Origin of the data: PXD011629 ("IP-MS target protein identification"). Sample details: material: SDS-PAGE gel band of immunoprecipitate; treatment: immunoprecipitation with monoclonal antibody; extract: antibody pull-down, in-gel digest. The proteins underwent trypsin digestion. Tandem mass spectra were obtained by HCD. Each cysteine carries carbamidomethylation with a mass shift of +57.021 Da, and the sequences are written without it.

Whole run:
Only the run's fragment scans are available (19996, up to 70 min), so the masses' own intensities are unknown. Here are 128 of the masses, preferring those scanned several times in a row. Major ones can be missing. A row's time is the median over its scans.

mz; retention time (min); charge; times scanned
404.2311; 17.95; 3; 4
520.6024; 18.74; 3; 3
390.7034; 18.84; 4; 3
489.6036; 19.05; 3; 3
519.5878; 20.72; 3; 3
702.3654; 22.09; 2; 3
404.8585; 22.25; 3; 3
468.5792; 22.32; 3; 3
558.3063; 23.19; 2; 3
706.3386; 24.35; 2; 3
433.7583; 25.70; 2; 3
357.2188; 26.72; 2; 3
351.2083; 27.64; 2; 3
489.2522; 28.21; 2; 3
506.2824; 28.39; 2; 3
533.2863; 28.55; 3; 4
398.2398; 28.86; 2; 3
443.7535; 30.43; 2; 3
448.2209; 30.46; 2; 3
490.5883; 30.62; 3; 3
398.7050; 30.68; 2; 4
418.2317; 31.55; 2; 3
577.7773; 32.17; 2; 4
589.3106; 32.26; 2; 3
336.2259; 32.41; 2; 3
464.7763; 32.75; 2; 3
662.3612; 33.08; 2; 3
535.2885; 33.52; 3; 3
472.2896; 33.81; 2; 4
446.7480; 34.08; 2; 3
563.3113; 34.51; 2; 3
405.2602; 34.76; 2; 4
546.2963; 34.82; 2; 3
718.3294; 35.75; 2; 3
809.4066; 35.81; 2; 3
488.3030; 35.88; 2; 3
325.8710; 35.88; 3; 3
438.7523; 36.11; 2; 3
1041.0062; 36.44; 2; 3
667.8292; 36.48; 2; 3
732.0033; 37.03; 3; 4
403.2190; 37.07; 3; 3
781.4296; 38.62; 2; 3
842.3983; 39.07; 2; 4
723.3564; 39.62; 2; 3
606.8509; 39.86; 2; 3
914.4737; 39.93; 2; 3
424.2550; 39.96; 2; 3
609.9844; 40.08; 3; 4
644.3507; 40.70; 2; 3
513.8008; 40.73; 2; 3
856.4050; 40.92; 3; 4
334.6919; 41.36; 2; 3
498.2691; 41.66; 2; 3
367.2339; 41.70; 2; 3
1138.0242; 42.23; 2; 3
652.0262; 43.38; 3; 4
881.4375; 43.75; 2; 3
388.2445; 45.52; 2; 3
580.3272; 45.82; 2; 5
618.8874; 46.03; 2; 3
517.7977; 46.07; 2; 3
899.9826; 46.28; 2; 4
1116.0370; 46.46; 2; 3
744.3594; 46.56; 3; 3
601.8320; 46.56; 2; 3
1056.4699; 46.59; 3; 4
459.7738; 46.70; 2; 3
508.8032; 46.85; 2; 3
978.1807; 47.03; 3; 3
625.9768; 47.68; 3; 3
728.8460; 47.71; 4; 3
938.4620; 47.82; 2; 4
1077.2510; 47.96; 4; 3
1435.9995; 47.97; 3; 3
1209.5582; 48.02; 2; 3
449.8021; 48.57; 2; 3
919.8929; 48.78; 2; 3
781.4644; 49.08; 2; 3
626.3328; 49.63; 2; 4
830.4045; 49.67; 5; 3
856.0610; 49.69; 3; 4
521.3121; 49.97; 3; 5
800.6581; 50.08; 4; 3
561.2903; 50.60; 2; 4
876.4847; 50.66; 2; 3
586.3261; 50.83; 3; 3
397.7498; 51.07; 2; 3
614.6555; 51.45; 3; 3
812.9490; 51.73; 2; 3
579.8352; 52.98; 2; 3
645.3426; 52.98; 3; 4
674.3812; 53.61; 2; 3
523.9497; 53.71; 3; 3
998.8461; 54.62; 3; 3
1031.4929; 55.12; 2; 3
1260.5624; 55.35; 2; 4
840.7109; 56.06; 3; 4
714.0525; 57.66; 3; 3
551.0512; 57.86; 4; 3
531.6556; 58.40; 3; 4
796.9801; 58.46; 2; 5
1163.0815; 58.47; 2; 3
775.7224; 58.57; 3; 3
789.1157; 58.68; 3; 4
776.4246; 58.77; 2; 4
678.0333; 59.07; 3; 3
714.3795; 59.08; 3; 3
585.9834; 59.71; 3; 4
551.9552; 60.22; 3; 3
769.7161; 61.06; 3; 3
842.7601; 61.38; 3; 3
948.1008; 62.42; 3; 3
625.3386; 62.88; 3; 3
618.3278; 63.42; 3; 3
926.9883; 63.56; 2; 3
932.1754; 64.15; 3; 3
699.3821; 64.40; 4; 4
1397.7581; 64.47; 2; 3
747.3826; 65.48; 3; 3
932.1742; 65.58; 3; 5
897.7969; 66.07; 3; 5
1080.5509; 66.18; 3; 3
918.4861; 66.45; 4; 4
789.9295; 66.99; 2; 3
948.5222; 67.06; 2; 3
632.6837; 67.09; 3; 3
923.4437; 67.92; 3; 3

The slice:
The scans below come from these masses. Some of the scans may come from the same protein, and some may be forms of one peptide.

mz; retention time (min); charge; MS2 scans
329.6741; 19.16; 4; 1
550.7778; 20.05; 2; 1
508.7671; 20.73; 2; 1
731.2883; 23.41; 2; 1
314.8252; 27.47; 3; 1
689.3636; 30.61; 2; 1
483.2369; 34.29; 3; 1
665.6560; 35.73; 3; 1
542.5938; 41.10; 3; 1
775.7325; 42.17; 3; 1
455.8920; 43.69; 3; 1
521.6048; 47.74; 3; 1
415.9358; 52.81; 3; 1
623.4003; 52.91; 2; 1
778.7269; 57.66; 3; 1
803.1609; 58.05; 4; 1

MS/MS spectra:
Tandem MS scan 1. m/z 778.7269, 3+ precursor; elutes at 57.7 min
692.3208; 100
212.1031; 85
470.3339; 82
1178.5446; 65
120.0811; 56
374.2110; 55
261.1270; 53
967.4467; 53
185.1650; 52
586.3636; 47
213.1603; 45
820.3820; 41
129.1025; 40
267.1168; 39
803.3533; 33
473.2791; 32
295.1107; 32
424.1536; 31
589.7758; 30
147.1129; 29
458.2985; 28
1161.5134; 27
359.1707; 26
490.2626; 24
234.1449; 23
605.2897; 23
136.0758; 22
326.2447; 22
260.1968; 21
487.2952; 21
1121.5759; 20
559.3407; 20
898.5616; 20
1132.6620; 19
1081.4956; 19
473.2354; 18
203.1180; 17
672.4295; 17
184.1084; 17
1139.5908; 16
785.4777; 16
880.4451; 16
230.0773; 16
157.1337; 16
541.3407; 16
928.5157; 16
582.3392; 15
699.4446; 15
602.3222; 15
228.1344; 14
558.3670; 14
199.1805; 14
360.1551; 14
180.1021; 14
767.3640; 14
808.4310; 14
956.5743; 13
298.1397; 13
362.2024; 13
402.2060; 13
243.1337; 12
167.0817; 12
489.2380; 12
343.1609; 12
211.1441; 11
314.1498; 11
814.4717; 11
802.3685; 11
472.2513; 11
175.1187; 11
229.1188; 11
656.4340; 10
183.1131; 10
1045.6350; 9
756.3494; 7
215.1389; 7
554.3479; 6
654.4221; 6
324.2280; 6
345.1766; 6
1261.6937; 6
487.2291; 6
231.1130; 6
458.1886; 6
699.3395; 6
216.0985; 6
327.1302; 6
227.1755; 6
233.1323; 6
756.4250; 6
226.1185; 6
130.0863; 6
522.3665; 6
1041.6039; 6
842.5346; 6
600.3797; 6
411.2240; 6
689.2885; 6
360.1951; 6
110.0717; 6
Fragment matches:
m/z 147.1129: y(1)
m/z 234.1449: y(2)
m/z 362.2024: y(3)
m/z 490.2626: y(4)
m/z 605.2897: y(5)
m/z 692.3208: y(6)
m/z 820.3820: y(7)
m/z 967.4467: y(8)
m/z 1081.4956: y(9)
m/z 1178.5446: y(10)
m/z 589.7758: y(10)++
m/z 213.1603: b(2)
m/z 326.2447: b(3)
m/z 473.2791: b(4)
m/z 586.3636: b(5)
m/z 699.4446: b(6)
m/z 814.4717: b(7)
m/z 928.5157: b(8)
m/z 1041.6039: b(9)
m/z 129.1025: y(1)-H2O
m/z 130.0863: y(1)-NH3
m/z 345.1766: y(3)-NH3
m/z 472.2513: y(4)-H2O
m/z 473.2354: y(4)-NH3
m/z 802.3685: y(7)-H2O
m/z 803.3533: y(7)-NH3
m/z 1161.5134: y(10)-NH3
m/z 522.3665: b(5)-CH4SO
m/z 1139.5908: b(10)-NH3
m/z 185.1650: a(2)
m/z 558.3670: a(5)
m/z 184.1084: internal PN-CO
m/z 199.1805: internal IL-CO
m/z 212.1031: internal PN
m/z 216.0985: internal QS
m/z 227.1755: internal IL
m/z 228.1344: internal NL
m/z 229.1188: internal LD
m/z 230.0773: internal DN
m/z 233.1323: internal LM[+15.9949]-CO
m/z 261.1270: internal LM[+15.9949]
m/z 327.1302: internal DPN
m/z 343.1609: internal LDN
m/z 359.1707: internal PNF
m/z 374.2110: internal ILM[+15.9949]
m/z 458.1886: internal DNLD
m/z 487.2291: internal PNFQ
m/z 487.2952: internal ILM[+15.9949]L
m/z 489.2380: internal M[+15.9949]LLD
m/z 689.2885: internal PNFQSD
m/z 120.0811: imm F
Suggested sequence: VILM[+15.9949]LLDNLDPNFQSDQQSK
Probability correct: 0.99
Competing matches: n/a
Protein: Histone-lysine N-methyltransferase EHMT2 (EHMT2, Q96KQ7, Homo sapiens)

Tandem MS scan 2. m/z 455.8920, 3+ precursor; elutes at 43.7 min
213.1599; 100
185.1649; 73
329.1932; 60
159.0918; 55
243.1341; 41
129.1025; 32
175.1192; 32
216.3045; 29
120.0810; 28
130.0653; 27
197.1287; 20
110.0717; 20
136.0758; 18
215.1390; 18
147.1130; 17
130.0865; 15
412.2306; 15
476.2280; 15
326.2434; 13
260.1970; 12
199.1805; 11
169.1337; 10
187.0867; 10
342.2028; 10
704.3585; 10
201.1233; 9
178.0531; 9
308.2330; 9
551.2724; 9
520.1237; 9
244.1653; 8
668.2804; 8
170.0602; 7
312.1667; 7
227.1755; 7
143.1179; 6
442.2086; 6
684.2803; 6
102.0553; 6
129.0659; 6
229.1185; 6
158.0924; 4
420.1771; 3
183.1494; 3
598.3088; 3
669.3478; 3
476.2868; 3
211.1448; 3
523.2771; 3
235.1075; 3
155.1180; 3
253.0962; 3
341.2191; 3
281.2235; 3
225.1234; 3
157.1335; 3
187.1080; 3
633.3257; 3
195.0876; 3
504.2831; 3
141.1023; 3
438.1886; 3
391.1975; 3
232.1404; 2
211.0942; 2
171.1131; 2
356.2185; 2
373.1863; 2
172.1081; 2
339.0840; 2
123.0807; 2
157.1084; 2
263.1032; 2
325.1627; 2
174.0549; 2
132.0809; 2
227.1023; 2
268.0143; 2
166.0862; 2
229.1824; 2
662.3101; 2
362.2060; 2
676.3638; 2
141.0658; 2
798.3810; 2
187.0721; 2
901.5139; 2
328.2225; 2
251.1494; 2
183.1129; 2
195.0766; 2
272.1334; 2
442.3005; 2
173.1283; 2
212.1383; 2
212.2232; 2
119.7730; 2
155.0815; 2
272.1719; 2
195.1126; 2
Fragment matches:
m/z 175.1192: y(1)
m/z 232.1404: y(2)
m/z 329.1932: y(3)
m/z 476.2280: y(4)
m/z 662.3101: y(5)
m/z 391.1975: b(3)
m/z 504.2831: b(4)
m/z 633.3257: b(5)
m/z 704.3585: b(6)
m/z 157.1084: y(1)-H2O
m/z 158.0924: y(1)-NH3
m/z 312.1667: y(3)-NH3
m/z 412.2306: y(4)-CH4SO
m/z 598.3088: y(5)-CH4SO
m/z 669.3478: y(6)-CH4SO
m/z 373.1863: b(3)-H2O
m/z 476.2868: a(4)
m/z 676.3638: a(6)
m/z 102.0553: imm E
m/z 120.0810: imm F
m/z 159.0918: imm W
Suggested sequence: KFDIEAWM[+15.9949]PGR
Probability correct: 0.99
Competing matches: n/a
Protein: Serine--tRNA ligase, mitochondrial (SARS2, Q9NP81, Homo sapiens)

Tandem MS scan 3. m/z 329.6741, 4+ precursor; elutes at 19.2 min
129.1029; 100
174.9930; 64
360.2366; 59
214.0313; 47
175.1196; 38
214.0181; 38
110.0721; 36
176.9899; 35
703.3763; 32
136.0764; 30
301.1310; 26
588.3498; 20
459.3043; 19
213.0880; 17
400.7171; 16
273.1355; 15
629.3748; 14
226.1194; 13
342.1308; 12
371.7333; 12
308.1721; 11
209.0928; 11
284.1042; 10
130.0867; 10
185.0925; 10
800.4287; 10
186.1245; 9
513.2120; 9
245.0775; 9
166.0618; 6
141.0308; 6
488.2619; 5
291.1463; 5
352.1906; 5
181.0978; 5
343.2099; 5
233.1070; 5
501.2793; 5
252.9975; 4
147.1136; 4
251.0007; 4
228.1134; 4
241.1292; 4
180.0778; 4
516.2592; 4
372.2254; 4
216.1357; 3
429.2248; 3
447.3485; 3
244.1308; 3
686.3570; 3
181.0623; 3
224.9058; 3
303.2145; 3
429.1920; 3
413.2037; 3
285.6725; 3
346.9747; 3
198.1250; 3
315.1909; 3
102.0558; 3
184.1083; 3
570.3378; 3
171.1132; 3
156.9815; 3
Fragment matches:
m/z 175.1196: y(1)
m/z 303.2145: y(2)
m/z 360.2366: y(3)
m/z 459.3043: y(4)
m/z 588.3498: y(5)
m/z 703.3763: y(6)
m/z 352.1906: y(6)++
m/z 800.4287: y(7)
m/z 400.7171: y(7)++
m/z 216.1357: b(2)
m/z 516.2592: b(4)
m/z 429.1920: b(7)++
m/z 343.2099: y(3)-NH3
m/z 570.3378: y(5)-H2O
m/z 285.6725: y(5)-H2O++
m/z 686.3570: y(6)-NH3
m/z 198.1250: b(2)-H2O
m/z 181.0978: b(3)-H2O++
m/z 488.2619: a(4)
m/z 342.1308: internal PDE
m/z 429.2248: internal KYH
m/z 513.2120: internal YHPD
m/z 102.0558: imm E
m/z 110.0721: imm H
m/z 136.0764: imm Y
Suggested sequence: SKYHPDEVGKR
Probability correct: 0.99
Competing matches: n/a
Protein: Serrate RNA effector molecule homolog (SRRT, Q9BXP5, Homo sapiens)

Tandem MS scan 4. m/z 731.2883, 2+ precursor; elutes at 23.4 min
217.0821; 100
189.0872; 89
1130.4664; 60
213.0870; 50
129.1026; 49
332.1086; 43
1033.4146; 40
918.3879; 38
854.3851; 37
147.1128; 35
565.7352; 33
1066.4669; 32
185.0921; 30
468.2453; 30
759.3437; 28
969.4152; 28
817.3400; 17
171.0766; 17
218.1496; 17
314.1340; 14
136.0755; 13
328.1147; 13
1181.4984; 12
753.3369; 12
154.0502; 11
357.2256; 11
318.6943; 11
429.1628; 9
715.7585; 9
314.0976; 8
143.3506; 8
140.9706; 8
Fragment matches:
m/z 147.1128: y(1)
m/z 218.1496: y(2)
m/z 468.2453: y(4)
m/z 817.3400: y(7)
m/z 918.3879: y(8)
m/z 1033.4146: y(9)
m/z 1130.4664: y(10)
m/z 565.7352: y(10)++
m/z 217.0821: b(2)
m/z 332.1086: b(3)
m/z 429.1628: b(4)
m/z 129.1026: y(1)-H2O
m/z 753.3369: y(7)-CH4SO
m/z 854.3851: y(8)-CH4SO
m/z 969.4152: y(9)-CH4SO
m/z 1066.4669: y(10)-CH4SO
m/z 1181.4984: y(11)-CH4SO
m/z 314.0976: b(3)-H2O
m/z 189.0872: a(2)
m/z 185.0921: internal DP-CO
m/z 213.0870: internal DP
m/z 314.1340: internal PDT
m/z 328.1147: internal DPD
m/z 136.0755: imm Y
Suggested sequence: SEDPDTSM[+15.9949]DSYAK
Probability correct: 0.99
Competing matches: n/a
Protein: Carnitine O-palmitoyltransferase 1, liver isoform (CPT1A, P50416, Homo sapiens)

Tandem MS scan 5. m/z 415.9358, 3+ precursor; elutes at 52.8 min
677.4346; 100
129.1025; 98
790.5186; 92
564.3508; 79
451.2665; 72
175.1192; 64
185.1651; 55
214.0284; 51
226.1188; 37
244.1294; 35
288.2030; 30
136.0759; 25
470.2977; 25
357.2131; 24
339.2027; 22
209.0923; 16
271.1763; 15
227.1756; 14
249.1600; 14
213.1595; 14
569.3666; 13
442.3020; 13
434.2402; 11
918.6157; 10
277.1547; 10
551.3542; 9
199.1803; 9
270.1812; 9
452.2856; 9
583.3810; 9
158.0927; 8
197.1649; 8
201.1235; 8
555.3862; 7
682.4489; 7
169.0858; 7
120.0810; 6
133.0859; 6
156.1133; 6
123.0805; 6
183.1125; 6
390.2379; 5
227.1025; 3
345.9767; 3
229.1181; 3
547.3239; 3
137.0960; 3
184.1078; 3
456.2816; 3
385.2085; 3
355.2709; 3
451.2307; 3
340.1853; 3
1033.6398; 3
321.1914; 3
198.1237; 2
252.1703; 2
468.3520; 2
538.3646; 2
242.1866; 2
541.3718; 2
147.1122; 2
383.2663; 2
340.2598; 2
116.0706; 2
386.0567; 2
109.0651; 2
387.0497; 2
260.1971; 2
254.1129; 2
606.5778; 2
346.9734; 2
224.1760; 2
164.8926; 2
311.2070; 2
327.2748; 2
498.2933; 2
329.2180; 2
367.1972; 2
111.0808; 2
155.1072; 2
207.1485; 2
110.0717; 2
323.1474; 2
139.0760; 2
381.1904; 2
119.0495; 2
Fragment matches:
m/z 175.1192: y(1)
m/z 288.2030: y(2)
m/z 451.2665: y(3)
m/z 564.3508: y(4)
m/z 677.4346: y(5)
m/z 790.5186: y(6)
m/z 918.6157: y(7)
m/z 1033.6398: y(8)
m/z 213.1595: b(2)
m/z 456.2816: b(4)
m/z 569.3666: b(5)
m/z 682.4489: b(6)
m/z 158.0927: y(1)-NH3
m/z 271.1763: y(2)-NH3
m/z 434.2402: y(3)-NH3
m/z 547.3239: y(4)-NH3
m/z 551.3542: b(5)-H2O
m/z 185.1651: a(2)
m/z 541.3718: a(5)
m/z 199.1803: internal LL-CO
m/z 201.1235: internal LD-CO
m/z 227.1756: internal LL
m/z 229.1181: internal LD
m/z 242.1866: internal KL
m/z 244.1294: internal DK
m/z 249.1600: internal LY-CO
m/z 277.1547: internal LY
m/z 340.2598: internal LLL
m/z 355.2709: internal KLL
m/z 357.2131: internal LDK
m/z 390.2379: internal LLY
m/z 468.3520: internal KLLL
m/z 470.2977: internal LDKL
m/z 136.0759: imm Y
Suggested sequence: VLDKLLLYLR
Probability correct: 0.99
Competing matches: n/a
Protein: Serrate RNA effector molecule homolog (SRRT, Q9BXP5, Homo sapiens)

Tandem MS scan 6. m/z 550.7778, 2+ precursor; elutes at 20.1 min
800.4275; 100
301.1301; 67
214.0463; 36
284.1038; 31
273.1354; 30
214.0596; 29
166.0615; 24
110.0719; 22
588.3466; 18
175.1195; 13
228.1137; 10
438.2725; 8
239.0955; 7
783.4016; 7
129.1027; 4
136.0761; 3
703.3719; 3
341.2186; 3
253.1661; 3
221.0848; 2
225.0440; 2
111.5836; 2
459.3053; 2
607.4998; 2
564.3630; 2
Compared with scan 3, the neutral mass is about 215.13 Da lighter. Shared peaks include that scan's y(1), y(4), y(5), y(6) and y(7). Shifted by that mass: that scan's b(4) to 301.1301 (b(2) here).
Fragment matches:
m/z 175.1195: y(1)
m/z 459.3053: y(4)
m/z 588.3466: y(5)
m/z 703.3719: y(6)
m/z 800.4275: y(7)
m/z 301.1301: b(2)
m/z 783.4016: y(7)-NH3
m/z 273.1354: a(2)
m/z 110.0719: imm H
m/z 136.0761: imm Y
Suggested sequence: YHPDEVGKR
Probability correct: 0.99
Competing matches: n/a
Protein: Serrate RNA effector molecule homolog (SRRT, Q9BXP5, Homo sapiens)

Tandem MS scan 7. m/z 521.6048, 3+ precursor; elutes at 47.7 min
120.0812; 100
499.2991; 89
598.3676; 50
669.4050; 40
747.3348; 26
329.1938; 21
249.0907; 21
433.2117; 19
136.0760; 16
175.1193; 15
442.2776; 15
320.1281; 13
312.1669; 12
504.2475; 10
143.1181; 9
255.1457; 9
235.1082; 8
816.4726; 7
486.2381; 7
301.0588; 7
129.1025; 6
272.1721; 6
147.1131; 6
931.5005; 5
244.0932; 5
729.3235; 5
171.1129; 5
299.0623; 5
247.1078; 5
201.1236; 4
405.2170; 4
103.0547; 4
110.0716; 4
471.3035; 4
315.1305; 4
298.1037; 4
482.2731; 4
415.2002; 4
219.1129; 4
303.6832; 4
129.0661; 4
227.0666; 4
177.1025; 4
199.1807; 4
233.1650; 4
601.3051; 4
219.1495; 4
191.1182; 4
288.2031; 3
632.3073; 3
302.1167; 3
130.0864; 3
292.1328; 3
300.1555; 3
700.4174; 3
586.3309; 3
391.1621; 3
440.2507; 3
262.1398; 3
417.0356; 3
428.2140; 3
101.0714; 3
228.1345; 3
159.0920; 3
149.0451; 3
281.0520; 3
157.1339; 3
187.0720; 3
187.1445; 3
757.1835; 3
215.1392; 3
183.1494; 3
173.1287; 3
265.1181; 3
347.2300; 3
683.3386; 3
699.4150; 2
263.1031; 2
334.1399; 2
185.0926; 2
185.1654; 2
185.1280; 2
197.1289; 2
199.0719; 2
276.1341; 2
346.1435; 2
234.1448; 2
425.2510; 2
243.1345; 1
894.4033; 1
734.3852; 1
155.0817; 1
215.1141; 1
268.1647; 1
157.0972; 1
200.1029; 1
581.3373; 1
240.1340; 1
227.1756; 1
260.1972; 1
Fragment matches:
m/z 175.1193: y(1)
m/z 272.1721: y(2)
m/z 329.1938: y(3)
m/z 442.2776: y(4)
m/z 499.2991: y(5)
m/z 598.3676: y(6)
m/z 669.4050: y(7)
m/z 816.4726: y(8)
m/z 931.5005: y(9)
m/z 249.0907: b(2)
m/z 320.1281: b(3)
m/z 433.2117: b(4)
m/z 504.2475: b(5)
m/z 632.3073: b(6)
m/z 747.3348: b(7)
m/z 894.4033: b(8)
m/z 255.1457: y(2)-NH3
m/z 312.1669: y(3)-NH3
m/z 425.2510: y(4)-NH3
m/z 482.2731: y(5)-NH3
m/z 581.3373: y(6)-NH3
m/z 185.0926: b(2)-CH4SO
m/z 302.1167: b(3)-H2O
m/z 415.2002: b(4)-H2O
m/z 440.2507: b(5)-CH4SO
m/z 486.2381: b(5)-H2O
m/z 683.3386: b(7)-CH4SO
m/z 729.3235: b(7)-H2O
m/z 292.1328: a(3)
m/z 405.2170: a(4)
m/z 129.1025: internal VG-CO
m/z 143.1181: internal AV-CO
m/z 155.0817: internal GP
m/z 157.0972: internal VG
m/z 157.1339: internal AL-CO
m/z 171.1129: internal AV
m/z 185.1280: internal AL
m/z 191.1182: internal FA-CO
m/z 200.1029: internal AQ
m/z 219.1129: internal FA
m/z 228.1345: internal AVG
m/z 235.1082: internal DF-CO
m/z 244.0932: internal QD
m/z 263.1031: internal DF
m/z 268.1647: internal LGP
m/z 315.1305: internal AQD
m/z 334.1399: internal DFA
m/z 391.1621: internal QDF
m/z 428.2140: internal LAQD
m/z 101.0714: imm Q
m/z 120.0812: imm F
Suggested sequence: M[+15.9949]TALAQDFAVGLGPR
Probability correct: 0.99
Competing matches: n/a
Protein: Carnitine O-palmitoyltransferase 1, liver isoform (CPT1A, P50416, Homo sapiens)

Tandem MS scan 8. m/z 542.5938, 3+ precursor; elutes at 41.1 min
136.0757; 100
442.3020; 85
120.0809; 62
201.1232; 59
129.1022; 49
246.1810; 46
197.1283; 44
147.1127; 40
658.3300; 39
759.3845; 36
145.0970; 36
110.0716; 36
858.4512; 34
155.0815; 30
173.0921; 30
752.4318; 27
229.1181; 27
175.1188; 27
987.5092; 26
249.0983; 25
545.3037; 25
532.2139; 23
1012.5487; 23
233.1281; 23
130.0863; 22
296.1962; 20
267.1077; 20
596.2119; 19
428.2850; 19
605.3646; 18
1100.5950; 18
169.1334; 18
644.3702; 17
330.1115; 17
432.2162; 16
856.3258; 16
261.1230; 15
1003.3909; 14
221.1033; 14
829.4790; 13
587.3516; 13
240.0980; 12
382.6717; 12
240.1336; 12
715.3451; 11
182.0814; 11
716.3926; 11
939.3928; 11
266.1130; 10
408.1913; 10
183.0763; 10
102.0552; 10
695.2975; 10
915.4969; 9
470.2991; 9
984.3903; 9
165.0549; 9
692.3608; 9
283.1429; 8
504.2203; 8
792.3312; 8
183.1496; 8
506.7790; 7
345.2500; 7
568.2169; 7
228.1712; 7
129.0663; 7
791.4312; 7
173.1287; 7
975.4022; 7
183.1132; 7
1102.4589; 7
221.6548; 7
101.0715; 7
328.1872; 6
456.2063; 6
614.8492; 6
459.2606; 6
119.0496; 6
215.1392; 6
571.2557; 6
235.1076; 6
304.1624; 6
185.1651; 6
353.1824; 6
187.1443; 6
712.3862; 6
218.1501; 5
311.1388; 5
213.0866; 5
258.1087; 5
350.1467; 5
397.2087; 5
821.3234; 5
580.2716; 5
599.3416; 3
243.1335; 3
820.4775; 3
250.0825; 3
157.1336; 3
Fragment matches:
m/z 147.1127: y(1)
m/z 246.1810: y(2)
m/z 345.2500: y(3)
m/z 173.1287: y(3)++
m/z 442.3020: y(4)
m/z 221.6548: y(4)++
m/z 605.3646: y(5)
m/z 752.4318: y(6)
m/z 915.4969: y(7)
m/z 1012.5487: y(8)
m/z 506.7790: y(8)++
m/z 129.1022: y(1)-H2O
m/z 130.0863: y(1)-NH3
m/z 228.1712: y(2)-H2O
m/z 183.0763: b(2)-H2O
m/z 330.1115: b(3)-H2O
m/z 596.2119: b(5)-H2O
m/z 856.3258: b(7)-H2O
m/z 1003.3909: b(8)-H2O
m/z 102.0552: a(1)
m/z 173.0921: a(2)
m/z 296.1962: internal PVV
m/z 408.1913: internal PYF
m/z 459.2606: internal YPVV
m/z 571.2557: internal PYFY
m/z 110.0716: imm H
m/z 120.0809: imm F
m/z 136.0757: imm Y
Suggested sequence: EAM[+15.9949]EHPYFYPVVK
Probability correct: 0.99
Competing matches: n/a
Protein: Casein kinase II subunit alpha' (CSNK2A2, P19784, Homo sapiens)

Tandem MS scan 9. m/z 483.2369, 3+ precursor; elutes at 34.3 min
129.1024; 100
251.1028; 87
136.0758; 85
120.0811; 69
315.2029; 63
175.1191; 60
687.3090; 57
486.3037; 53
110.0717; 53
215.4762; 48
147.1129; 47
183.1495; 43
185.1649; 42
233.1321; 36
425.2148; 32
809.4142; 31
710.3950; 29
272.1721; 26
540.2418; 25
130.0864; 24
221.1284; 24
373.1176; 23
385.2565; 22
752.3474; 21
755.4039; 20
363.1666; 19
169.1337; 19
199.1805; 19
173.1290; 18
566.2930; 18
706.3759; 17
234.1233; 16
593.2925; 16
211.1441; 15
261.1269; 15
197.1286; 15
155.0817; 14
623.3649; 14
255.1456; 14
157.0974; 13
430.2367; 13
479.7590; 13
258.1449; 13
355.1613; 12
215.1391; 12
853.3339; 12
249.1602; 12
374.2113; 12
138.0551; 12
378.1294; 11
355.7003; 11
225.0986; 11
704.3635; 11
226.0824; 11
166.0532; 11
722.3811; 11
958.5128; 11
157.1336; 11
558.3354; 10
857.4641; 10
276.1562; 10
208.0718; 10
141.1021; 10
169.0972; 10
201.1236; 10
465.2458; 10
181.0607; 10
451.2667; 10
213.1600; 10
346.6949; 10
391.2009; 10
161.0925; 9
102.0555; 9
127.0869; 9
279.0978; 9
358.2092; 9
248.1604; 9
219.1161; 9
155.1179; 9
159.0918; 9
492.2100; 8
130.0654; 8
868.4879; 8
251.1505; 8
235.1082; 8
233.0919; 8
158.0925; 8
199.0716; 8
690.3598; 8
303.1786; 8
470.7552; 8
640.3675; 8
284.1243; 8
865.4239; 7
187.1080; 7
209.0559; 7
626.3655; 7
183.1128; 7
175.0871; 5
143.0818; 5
Fragment matches:
m/z 175.1191: y(1)
m/z 272.1721: y(2)
m/z 385.2565: y(3)
m/z 486.3037: y(4)
m/z 623.3649: y(5)
m/z 710.3950: y(6)
m/z 355.7003: y(6)++
m/z 857.4641: y(7)
m/z 958.5128: y(8)
m/z 479.7590: y(8)++
m/z 158.0925: y(1)-NH3
m/z 255.1456: y(2)-NH3
m/z 303.1786: y(5)-H2O++
m/z 346.6949: y(6)-H2O++
m/z 470.7552: y(8)-H2O++
m/z 226.0824: b(2)-H2O
m/z 373.1176: b(3)-H2O
m/z 102.0555: a(1)
m/z 110.0717: imm H
m/z 120.0811: imm F
Suggested sequence: ENM[+15.9949]VTFSHTLPR
Probability correct: 0.99
Competing matches: n/a
Protein: Phospholipid phosphatase-related protein type 3 (PLPPR3, Q6T4P5, Homo sapiens)

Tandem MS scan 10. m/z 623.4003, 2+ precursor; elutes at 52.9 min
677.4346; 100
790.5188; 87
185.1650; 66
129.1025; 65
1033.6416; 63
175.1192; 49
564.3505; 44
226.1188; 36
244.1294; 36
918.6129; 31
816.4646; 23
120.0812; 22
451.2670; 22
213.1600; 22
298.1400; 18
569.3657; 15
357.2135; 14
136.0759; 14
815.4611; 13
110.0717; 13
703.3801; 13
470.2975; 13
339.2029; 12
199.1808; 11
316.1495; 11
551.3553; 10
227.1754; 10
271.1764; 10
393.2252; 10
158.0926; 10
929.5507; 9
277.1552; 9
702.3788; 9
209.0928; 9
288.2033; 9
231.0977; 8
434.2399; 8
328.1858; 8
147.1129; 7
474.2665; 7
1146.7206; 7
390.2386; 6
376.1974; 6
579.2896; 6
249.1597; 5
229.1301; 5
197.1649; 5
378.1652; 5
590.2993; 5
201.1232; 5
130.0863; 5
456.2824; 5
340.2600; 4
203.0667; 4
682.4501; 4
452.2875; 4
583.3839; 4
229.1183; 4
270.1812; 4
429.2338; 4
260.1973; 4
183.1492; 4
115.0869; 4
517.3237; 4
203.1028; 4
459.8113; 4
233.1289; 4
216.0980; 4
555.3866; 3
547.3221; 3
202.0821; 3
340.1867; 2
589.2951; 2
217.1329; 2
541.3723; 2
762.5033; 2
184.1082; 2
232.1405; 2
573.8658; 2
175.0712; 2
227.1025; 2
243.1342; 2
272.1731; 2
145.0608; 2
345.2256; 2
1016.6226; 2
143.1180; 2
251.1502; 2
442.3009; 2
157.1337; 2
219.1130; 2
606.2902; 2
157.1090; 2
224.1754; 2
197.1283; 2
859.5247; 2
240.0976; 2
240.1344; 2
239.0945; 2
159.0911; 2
Same neutral mass as scan 5, in a different charge state and at about the same time. The peaks in common include scan 5's y(1), y(2), y(3), y(4), y(5), y(6), y(7) and y(8).
Fragment matches:
m/z 175.1192: y(1)
m/z 288.2033: y(2)
m/z 451.2670: y(3)
m/z 564.3505: y(4)
m/z 677.4346: y(5)
m/z 790.5188: y(6)
m/z 918.6129: y(7)
m/z 459.8113: y(7)++
m/z 1033.6416: y(8)
m/z 517.3237: y(8)++
m/z 1146.7206: y(9)
m/z 573.8658: y(9)++
m/z 213.1600: b(2)
m/z 328.1858: b(3)
m/z 456.2824: b(4)
m/z 569.3657: b(5)
m/z 682.4501: b(6)
m/z 157.1090: y(1)-H2O
m/z 158.0926: y(1)-NH3
m/z 271.1764: y(2)-NH3
m/z 434.2399: y(3)-NH3
m/z 547.3221: y(4)-NH3
m/z 1016.6226: y(8)-NH3
m/z 551.3553: b(5)-H2O
m/z 185.1650: a(2)
m/z 541.3723: a(5)
m/z 199.1808: internal LL-CO
m/z 201.1232: internal LD-CO
m/z 227.1754: internal LL
m/z 229.1183: internal LD
m/z 244.1294: internal DK
m/z 249.1597: internal LY-CO
m/z 277.1552: internal LY
m/z 340.2600: internal LLL
m/z 357.2135: internal LDK
m/z 390.2386: internal LLY
m/z 470.2975: internal LDKL
m/z 136.0759: imm Y
Suggested sequence: VLDKLLLYLR
Probability correct: 0.99
Competing matches: n/a
Protein: Serrate RNA effector molecule homolog (SRRT, Q9BXP5, Homo sapiens)
Probably mixed in: DSLIIIDELGR/2 at m/z 622.35, with b(2) 203.0667, y(2) 232.1405, b(3) 316.1495, y(3) 345.2256, b(4) 429.2338, y(4) 474.2665, y(5) 589.2951, y(6) 702.3788, y(7) 815.4611

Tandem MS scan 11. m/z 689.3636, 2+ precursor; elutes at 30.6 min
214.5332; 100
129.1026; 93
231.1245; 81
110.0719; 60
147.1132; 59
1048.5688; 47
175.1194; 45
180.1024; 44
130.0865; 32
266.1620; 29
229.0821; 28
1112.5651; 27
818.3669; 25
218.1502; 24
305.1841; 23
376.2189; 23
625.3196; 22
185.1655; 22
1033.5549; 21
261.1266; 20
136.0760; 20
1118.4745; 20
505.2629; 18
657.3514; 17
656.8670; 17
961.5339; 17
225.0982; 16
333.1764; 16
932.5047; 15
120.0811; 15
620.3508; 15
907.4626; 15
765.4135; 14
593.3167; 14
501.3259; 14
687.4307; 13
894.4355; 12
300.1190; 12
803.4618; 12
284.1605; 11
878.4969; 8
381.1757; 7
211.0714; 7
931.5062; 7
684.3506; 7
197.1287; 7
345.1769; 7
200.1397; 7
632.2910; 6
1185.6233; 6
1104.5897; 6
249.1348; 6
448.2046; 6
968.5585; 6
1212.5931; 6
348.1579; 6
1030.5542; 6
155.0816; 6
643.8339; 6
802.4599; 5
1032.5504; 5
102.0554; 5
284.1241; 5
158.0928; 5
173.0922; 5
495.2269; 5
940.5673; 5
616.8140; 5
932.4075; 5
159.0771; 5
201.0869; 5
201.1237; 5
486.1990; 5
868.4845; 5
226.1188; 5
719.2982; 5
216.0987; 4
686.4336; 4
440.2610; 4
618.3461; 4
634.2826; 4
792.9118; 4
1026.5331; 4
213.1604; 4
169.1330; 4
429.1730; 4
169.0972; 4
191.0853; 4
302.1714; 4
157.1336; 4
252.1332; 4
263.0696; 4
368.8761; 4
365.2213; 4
Fragment matches:
m/z 147.1132: y(1)
m/z 218.1502: y(2)
m/z 305.1841: y(3)
m/z 376.2189: y(4)
m/z 505.2629: y(5)
m/z 618.3461: y(6)
m/z 765.4135: y(7)
m/z 878.4969: y(8)
m/z 1112.5651: y(10)
m/z 625.3196: y(11)++
m/z 266.1620: b(2)
m/z 129.1026: y(1)-H2O
m/z 130.0865: y(1)-NH3
m/z 200.1397: y(2)-H2O
m/z 201.1237: y(2)-NH3
m/z 961.5339: y(9)-CH4SO
m/z 1048.5688: y(10)-CH4SO
m/z 1185.6233: y(11)-CH4SO
m/z 593.3167: y(11)-CH4SO++
m/z 249.1348: b(2)-NH3
m/z 348.1579: internal SM[+15.9949]L
m/z 495.2269: internal SM[+15.9949]LF
m/z 102.0554: imm E
m/z 110.0719: imm H
m/z 120.0811: imm F
Suggested sequence: KHSM[+15.9949]LFIEASAK
Probability correct: 0.99
Competing matches: n/a
Protein: Ras-related protein Rab-18 (RAB18, Q9NP72, Homo sapiens) (or a close relative)
Probably mixed in: IM[+15.9949]ADNPSWDGEK/2 at m/z 689.80, with b(2) 261.1266, y(3) 333.1764, y(4) 448.2046, y(5) 634.2826, y(7) 818.3669, y(8) 932.4075, y(10) 1118.4745

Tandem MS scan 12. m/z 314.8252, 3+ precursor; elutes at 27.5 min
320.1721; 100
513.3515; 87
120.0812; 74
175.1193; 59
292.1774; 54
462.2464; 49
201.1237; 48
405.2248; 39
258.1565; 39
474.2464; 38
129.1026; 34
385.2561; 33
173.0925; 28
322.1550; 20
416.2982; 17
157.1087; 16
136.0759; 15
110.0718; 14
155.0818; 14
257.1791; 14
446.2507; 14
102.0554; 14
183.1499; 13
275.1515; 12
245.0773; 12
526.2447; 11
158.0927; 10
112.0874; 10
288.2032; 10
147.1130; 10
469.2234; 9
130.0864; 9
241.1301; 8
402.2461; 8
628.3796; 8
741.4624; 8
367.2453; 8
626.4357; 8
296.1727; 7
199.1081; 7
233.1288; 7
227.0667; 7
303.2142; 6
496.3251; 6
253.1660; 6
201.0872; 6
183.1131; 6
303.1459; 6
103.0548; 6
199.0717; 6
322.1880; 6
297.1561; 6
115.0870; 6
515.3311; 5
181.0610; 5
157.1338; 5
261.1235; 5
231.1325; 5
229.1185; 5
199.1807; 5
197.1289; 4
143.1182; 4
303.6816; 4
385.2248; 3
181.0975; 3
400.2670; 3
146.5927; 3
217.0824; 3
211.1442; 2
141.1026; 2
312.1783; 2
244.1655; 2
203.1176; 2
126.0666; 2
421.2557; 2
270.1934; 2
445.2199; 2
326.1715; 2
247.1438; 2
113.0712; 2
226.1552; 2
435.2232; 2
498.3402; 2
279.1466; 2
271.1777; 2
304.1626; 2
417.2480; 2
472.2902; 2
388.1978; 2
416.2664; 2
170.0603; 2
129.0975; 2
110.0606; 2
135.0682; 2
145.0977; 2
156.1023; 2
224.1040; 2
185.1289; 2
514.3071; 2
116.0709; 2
Fragment matches:
m/z 175.1193: y(1)
m/z 322.1550: y(2)
m/z 469.2234: y(3)
m/z 526.2447: y(4)
m/z 320.1721: b(2)
m/z 474.2464: b(4)
m/z 157.1087: y(1)-H2O
m/z 158.0927: y(1)-NH3
m/z 258.1565: y(2)-CH4SO
m/z 405.2248: y(3)-CH4SO
m/z 462.2464: y(4)-CH4SO
m/z 303.1459: b(2)-NH3
m/z 292.1774: a(2)
m/z 446.2507: a(4)
m/z 112.0874: imm R-NH3
m/z 120.0812: imm F
m/z 136.0759: imm Y
Suggested sequence: RYPGFM[+15.9949]R
Probability correct: 0.99
Competing matches: n/a
Protein: Serrate RNA effector molecule homolog (SRRT, Q9BXP5, Homo sapiens)
Probably mixed in: AEDLPLRK/3 at m/z 314.52, with y(1) 147.1130, b(2) 201.0872, y(2) 303.2142, y(3) 416.2982, y(4) 513.3515, y(5) 626.4357, y(6) 741.4624

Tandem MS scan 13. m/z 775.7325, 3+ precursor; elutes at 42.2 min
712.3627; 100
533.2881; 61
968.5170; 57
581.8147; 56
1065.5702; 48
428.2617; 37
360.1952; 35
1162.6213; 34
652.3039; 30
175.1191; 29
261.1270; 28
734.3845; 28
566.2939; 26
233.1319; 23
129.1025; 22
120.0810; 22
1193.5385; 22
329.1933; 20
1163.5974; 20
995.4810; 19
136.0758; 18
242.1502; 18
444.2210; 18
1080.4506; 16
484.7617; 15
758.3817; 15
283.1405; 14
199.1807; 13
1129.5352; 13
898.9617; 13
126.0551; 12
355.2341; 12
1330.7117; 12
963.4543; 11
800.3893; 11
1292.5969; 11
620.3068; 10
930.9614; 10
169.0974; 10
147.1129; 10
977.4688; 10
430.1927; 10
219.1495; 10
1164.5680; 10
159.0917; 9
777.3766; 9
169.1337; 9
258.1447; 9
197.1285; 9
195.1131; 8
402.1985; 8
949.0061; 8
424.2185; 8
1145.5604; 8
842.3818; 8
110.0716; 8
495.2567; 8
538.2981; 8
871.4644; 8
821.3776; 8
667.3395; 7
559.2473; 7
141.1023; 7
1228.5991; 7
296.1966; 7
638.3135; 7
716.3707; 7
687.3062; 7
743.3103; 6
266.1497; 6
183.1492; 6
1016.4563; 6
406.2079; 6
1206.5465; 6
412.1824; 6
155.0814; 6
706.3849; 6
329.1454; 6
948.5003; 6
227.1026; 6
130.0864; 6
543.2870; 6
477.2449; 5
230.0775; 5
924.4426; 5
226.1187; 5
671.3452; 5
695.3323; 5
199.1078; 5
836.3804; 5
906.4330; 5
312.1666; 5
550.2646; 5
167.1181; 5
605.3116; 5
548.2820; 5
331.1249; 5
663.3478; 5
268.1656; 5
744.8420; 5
Fragment matches:
m/z 175.1191: y(1)
m/z 329.1933: y(3)
m/z 428.2617: y(4)
m/z 543.2870: y(5)
m/z 671.3452: y(6)
m/z 758.3817: y(7)
m/z 871.4644: y(8)
m/z 968.5170: y(9)
m/z 484.7617: y(9)++
m/z 1065.5702: y(10)
m/z 533.2881: y(10)++
m/z 1162.6213: y(11)
m/z 581.8147: y(11)++
m/z 1330.7117: y(13)
m/z 948.5003: y(20)++
m/z 230.0775: b(3)
m/z 329.1454: b(4)
m/z 430.1927: b(5)
m/z 695.3323: b(8)
m/z 924.4426: b(11)
m/z 995.4810: b(12)
m/z 312.1666: y(3)-NH3
m/z 412.1824: b(5)-H2O
m/z 906.4330: b(11)-H2O
m/z 977.4688: b(12)-H2O
m/z 1145.5604: b(14)-H2O
m/z 402.1985: a(5)
m/z 667.3395: a(8)
m/z 226.1187: internal PAG
m/z 258.1447: internal GVT
m/z 266.1497: internal PPA
m/z 331.1249: internal SQD
m/z 424.2185: internal PPAGT
m/z 495.2567: internal PPAGTA
m/z 638.3135: internal PPLSQD
m/z 949.0061: y(20)++ M+1
Suggested sequence: GDGVTPPAGTAAPAPPPLSQDVPGR
Probability correct: 0.99
Competing matches: n/a
Protein: Histone-lysine N-methyltransferase EHMT2 (EHMT2, Q96KQ7, Homo sapiens)

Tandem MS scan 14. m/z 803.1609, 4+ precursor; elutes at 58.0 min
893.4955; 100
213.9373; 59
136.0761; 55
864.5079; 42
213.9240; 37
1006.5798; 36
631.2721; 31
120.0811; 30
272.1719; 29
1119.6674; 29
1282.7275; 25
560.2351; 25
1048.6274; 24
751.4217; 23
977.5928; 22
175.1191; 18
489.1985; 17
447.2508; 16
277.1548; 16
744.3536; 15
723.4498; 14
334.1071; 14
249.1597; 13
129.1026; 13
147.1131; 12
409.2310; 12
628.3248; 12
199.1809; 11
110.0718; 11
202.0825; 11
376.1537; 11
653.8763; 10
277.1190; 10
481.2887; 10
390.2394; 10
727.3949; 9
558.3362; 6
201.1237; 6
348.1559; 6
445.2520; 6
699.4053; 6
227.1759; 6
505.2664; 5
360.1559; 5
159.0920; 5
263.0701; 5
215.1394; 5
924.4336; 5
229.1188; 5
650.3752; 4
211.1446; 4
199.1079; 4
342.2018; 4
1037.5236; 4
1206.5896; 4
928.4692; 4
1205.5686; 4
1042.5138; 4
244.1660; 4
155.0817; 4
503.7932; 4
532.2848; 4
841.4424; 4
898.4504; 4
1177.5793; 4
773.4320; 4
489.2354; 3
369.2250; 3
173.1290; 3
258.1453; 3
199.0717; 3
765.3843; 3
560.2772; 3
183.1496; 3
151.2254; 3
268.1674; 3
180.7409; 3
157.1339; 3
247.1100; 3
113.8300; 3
Fragment matches:
m/z 175.1191: y(1)
m/z 445.2520: y(4)
m/z 558.3362: y(5)
m/z 893.4955: y(8)
m/z 447.2508: y(8)++
m/z 1006.5798: y(9)
m/z 503.7932: y(9)++
m/z 1119.6674: y(10)
m/z 1282.7275: y(11)
m/z 481.2887: b(5)
m/z 628.3248: b(6)
m/z 727.3949: b(7)
m/z 841.4424: b(8)
m/z 928.4692: b(9)
m/z 1042.5138: b(10)
m/z 1205.5686: b(11)
m/z 1177.5793: a(11)
m/z 268.1674: internal GPL
m/z 334.1071: internal AM[+15.9949]D
m/z 342.2018: internal DLL
m/z 376.1537: internal M[+15.9949]DL
m/z 390.2394: internal LLY
m/z 489.2354: internal M[+15.9949]DLL
m/z 505.2664: internal DLLY
m/z 110.0718: imm H
m/z 136.0761: imm Y
Suggested sequence: GRGPLM[+15.9949]VNSNYYAM[+15.9949]DLLYILPTHIQAAR
Probability correct: 0.99
Competing matches: n/a
Protein: Carnitine O-palmitoyltransferase 1, liver isoform (CPT1A, P50416, Homo sapiens)

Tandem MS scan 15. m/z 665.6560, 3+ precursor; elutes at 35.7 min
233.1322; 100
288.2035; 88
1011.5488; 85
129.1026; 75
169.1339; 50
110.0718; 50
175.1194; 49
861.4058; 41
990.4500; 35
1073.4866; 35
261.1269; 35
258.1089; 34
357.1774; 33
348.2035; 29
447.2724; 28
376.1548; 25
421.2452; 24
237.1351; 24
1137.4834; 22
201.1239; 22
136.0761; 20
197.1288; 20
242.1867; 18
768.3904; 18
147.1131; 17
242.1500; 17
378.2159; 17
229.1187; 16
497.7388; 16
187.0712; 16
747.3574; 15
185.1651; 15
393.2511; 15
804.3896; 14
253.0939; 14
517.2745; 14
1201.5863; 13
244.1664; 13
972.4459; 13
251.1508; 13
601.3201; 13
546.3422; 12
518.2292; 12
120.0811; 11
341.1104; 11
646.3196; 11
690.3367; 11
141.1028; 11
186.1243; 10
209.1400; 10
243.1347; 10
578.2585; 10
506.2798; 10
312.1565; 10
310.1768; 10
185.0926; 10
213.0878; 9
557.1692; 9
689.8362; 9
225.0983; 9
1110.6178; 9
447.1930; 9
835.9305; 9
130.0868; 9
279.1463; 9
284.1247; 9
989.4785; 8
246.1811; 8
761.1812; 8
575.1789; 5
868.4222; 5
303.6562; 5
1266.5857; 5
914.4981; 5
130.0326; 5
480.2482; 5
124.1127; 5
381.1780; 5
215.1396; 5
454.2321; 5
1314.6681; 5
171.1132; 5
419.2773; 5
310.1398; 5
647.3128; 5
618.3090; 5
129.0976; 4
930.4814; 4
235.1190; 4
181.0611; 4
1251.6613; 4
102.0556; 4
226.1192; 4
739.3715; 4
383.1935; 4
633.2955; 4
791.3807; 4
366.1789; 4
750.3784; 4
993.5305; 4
Fragment matches:
m/z 175.1194: y(1)
m/z 288.2035: y(2)
m/z 517.2745: y(4)
m/z 646.3196: y(5)
m/z 804.3896: y(7)
m/z 861.4058: y(8)
m/z 990.4500: y(9)
m/z 1137.4834: y(10)
m/z 633.2955: y(11)++
m/z 689.8362: y(12)++
m/z 739.3715: y(13)++
m/z 261.1269: b(2)
m/z 376.1548: b(3)
m/z 447.1930: b(4)
m/z 518.2292: b(5)
m/z 972.4459: y(9)-H2O
m/z 1073.4866: y(10)-CH4SO
m/z 1201.5863: y(11)-CH4SO
m/z 1314.6681: y(12)-CH4SO
m/z 197.1288: b(2)-CH4SO
m/z 312.1565: b(3)-CH4SO
m/z 383.1935: b(4)-CH4SO
m/z 454.2321: b(5)-CH4SO
m/z 233.1322: a(2)
m/z 242.1500: internal AAV
m/z 258.1089: internal DAA
m/z 357.1774: internal DAAV
m/z 102.0556: imm E
m/z 690.3367: y(12)++ M+1
Suggested sequence: M[+15.9949]LDAAVIKM[+15.9949]EGGTENDLR
Probability correct: 0.99
Competing matches: n/a
Protein: Serrate RNA effector molecule homolog (SRRT, Q9BXP5, Homo sapiens)

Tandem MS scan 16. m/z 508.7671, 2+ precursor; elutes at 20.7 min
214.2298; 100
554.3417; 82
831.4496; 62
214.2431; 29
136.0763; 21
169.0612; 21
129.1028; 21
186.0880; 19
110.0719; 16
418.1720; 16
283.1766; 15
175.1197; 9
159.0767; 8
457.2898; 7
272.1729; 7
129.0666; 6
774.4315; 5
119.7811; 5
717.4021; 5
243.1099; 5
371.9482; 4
Fragment matches:
m/z 175.1197: y(1)
m/z 272.1729: y(2)
m/z 457.2898: y(4)
m/z 554.3417: y(5)
m/z 717.4021: y(6)
m/z 774.4315: y(7)
m/z 831.4496: y(8)
m/z 186.0880: b(2)
m/z 243.1099: b(3)
m/z 169.0612: b(2)-NH3
m/z 283.1766: internal PGK
m/z 136.0763: imm Y
Suggested sequence: GQGGYPGKPR
Probability correct: 0.99
Competing matches: n/a
Protein: Serrate RNA effector molecule homolog (SRRT, Q9BXP5, Homo sapiens)

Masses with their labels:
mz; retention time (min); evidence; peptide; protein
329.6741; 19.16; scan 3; SKYHPDEVGKR; SRRT
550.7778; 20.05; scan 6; YHPDEVGKR; SRRT
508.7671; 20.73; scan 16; GQGGYPGKPR; SRRT
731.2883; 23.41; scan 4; SEDPDTSM[+15.9949]DSYAK; CPT1A
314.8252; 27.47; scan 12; RYPGFM[+15.9949]R; SRRT
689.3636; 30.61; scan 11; KHSM[+15.9949]LFIEASAK; RAB18 (or a close relative)
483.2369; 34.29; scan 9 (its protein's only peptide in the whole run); ENM[+15.9949]VTFSHTLPR; PLPPR3 (rests on one peptide)
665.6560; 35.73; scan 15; M[+15.9949]LDAAVIKM[+15.9949]EGGTENDLR; SRRT
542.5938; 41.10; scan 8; EAM[+15.9949]EHPYFYPVVK; CSNK2A2
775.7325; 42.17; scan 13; GDGVTPPAGTAAPAPPPLSQDVPGR; EHMT2
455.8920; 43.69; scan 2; KFDIEAWM[+15.9949]PGR; SARS2
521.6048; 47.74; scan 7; M[+15.9949]TALAQDFAVGLGPR; CPT1A
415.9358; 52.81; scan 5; VLDKLLLYLR; SRRT
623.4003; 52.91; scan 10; VLDKLLLYLR; SRRT
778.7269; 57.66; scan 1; VILM[+15.9949]LLDNLDPNFQSDQQSK; EHMT2
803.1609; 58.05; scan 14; GRGPLM[+15.9949]VNSNYYAM[+15.9949]DLLYILPTHIQAAR; CPT1A

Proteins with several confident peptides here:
- Scans 1 and 13: 2 peptides of Histone-lysine N-methyltransferase EHMT2 (EHMT2, Q96KQ7, Homo sapiens). These scans cover residues 551-575 and 666-685 of its 1210 residues.
- Scans 3, 5, 6, 10, 12, 15 and 16: 6 peptides of Serrate RNA effector molecule homolog (SRRT, Q9BXP5, Homo sapiens). These scans cover residues 199-209, 249-266, 443-449, 608-617 and 841-850 of its 876 residues.
- Scans 4, 7 and 14: 3 peptides of Carnitine O-palmitoyltransferase 1, liver isoform (CPT1A, P50416, Homo sapiens). These scans cover residues 202-216, 244-271 and 429-441 of its 773 residues.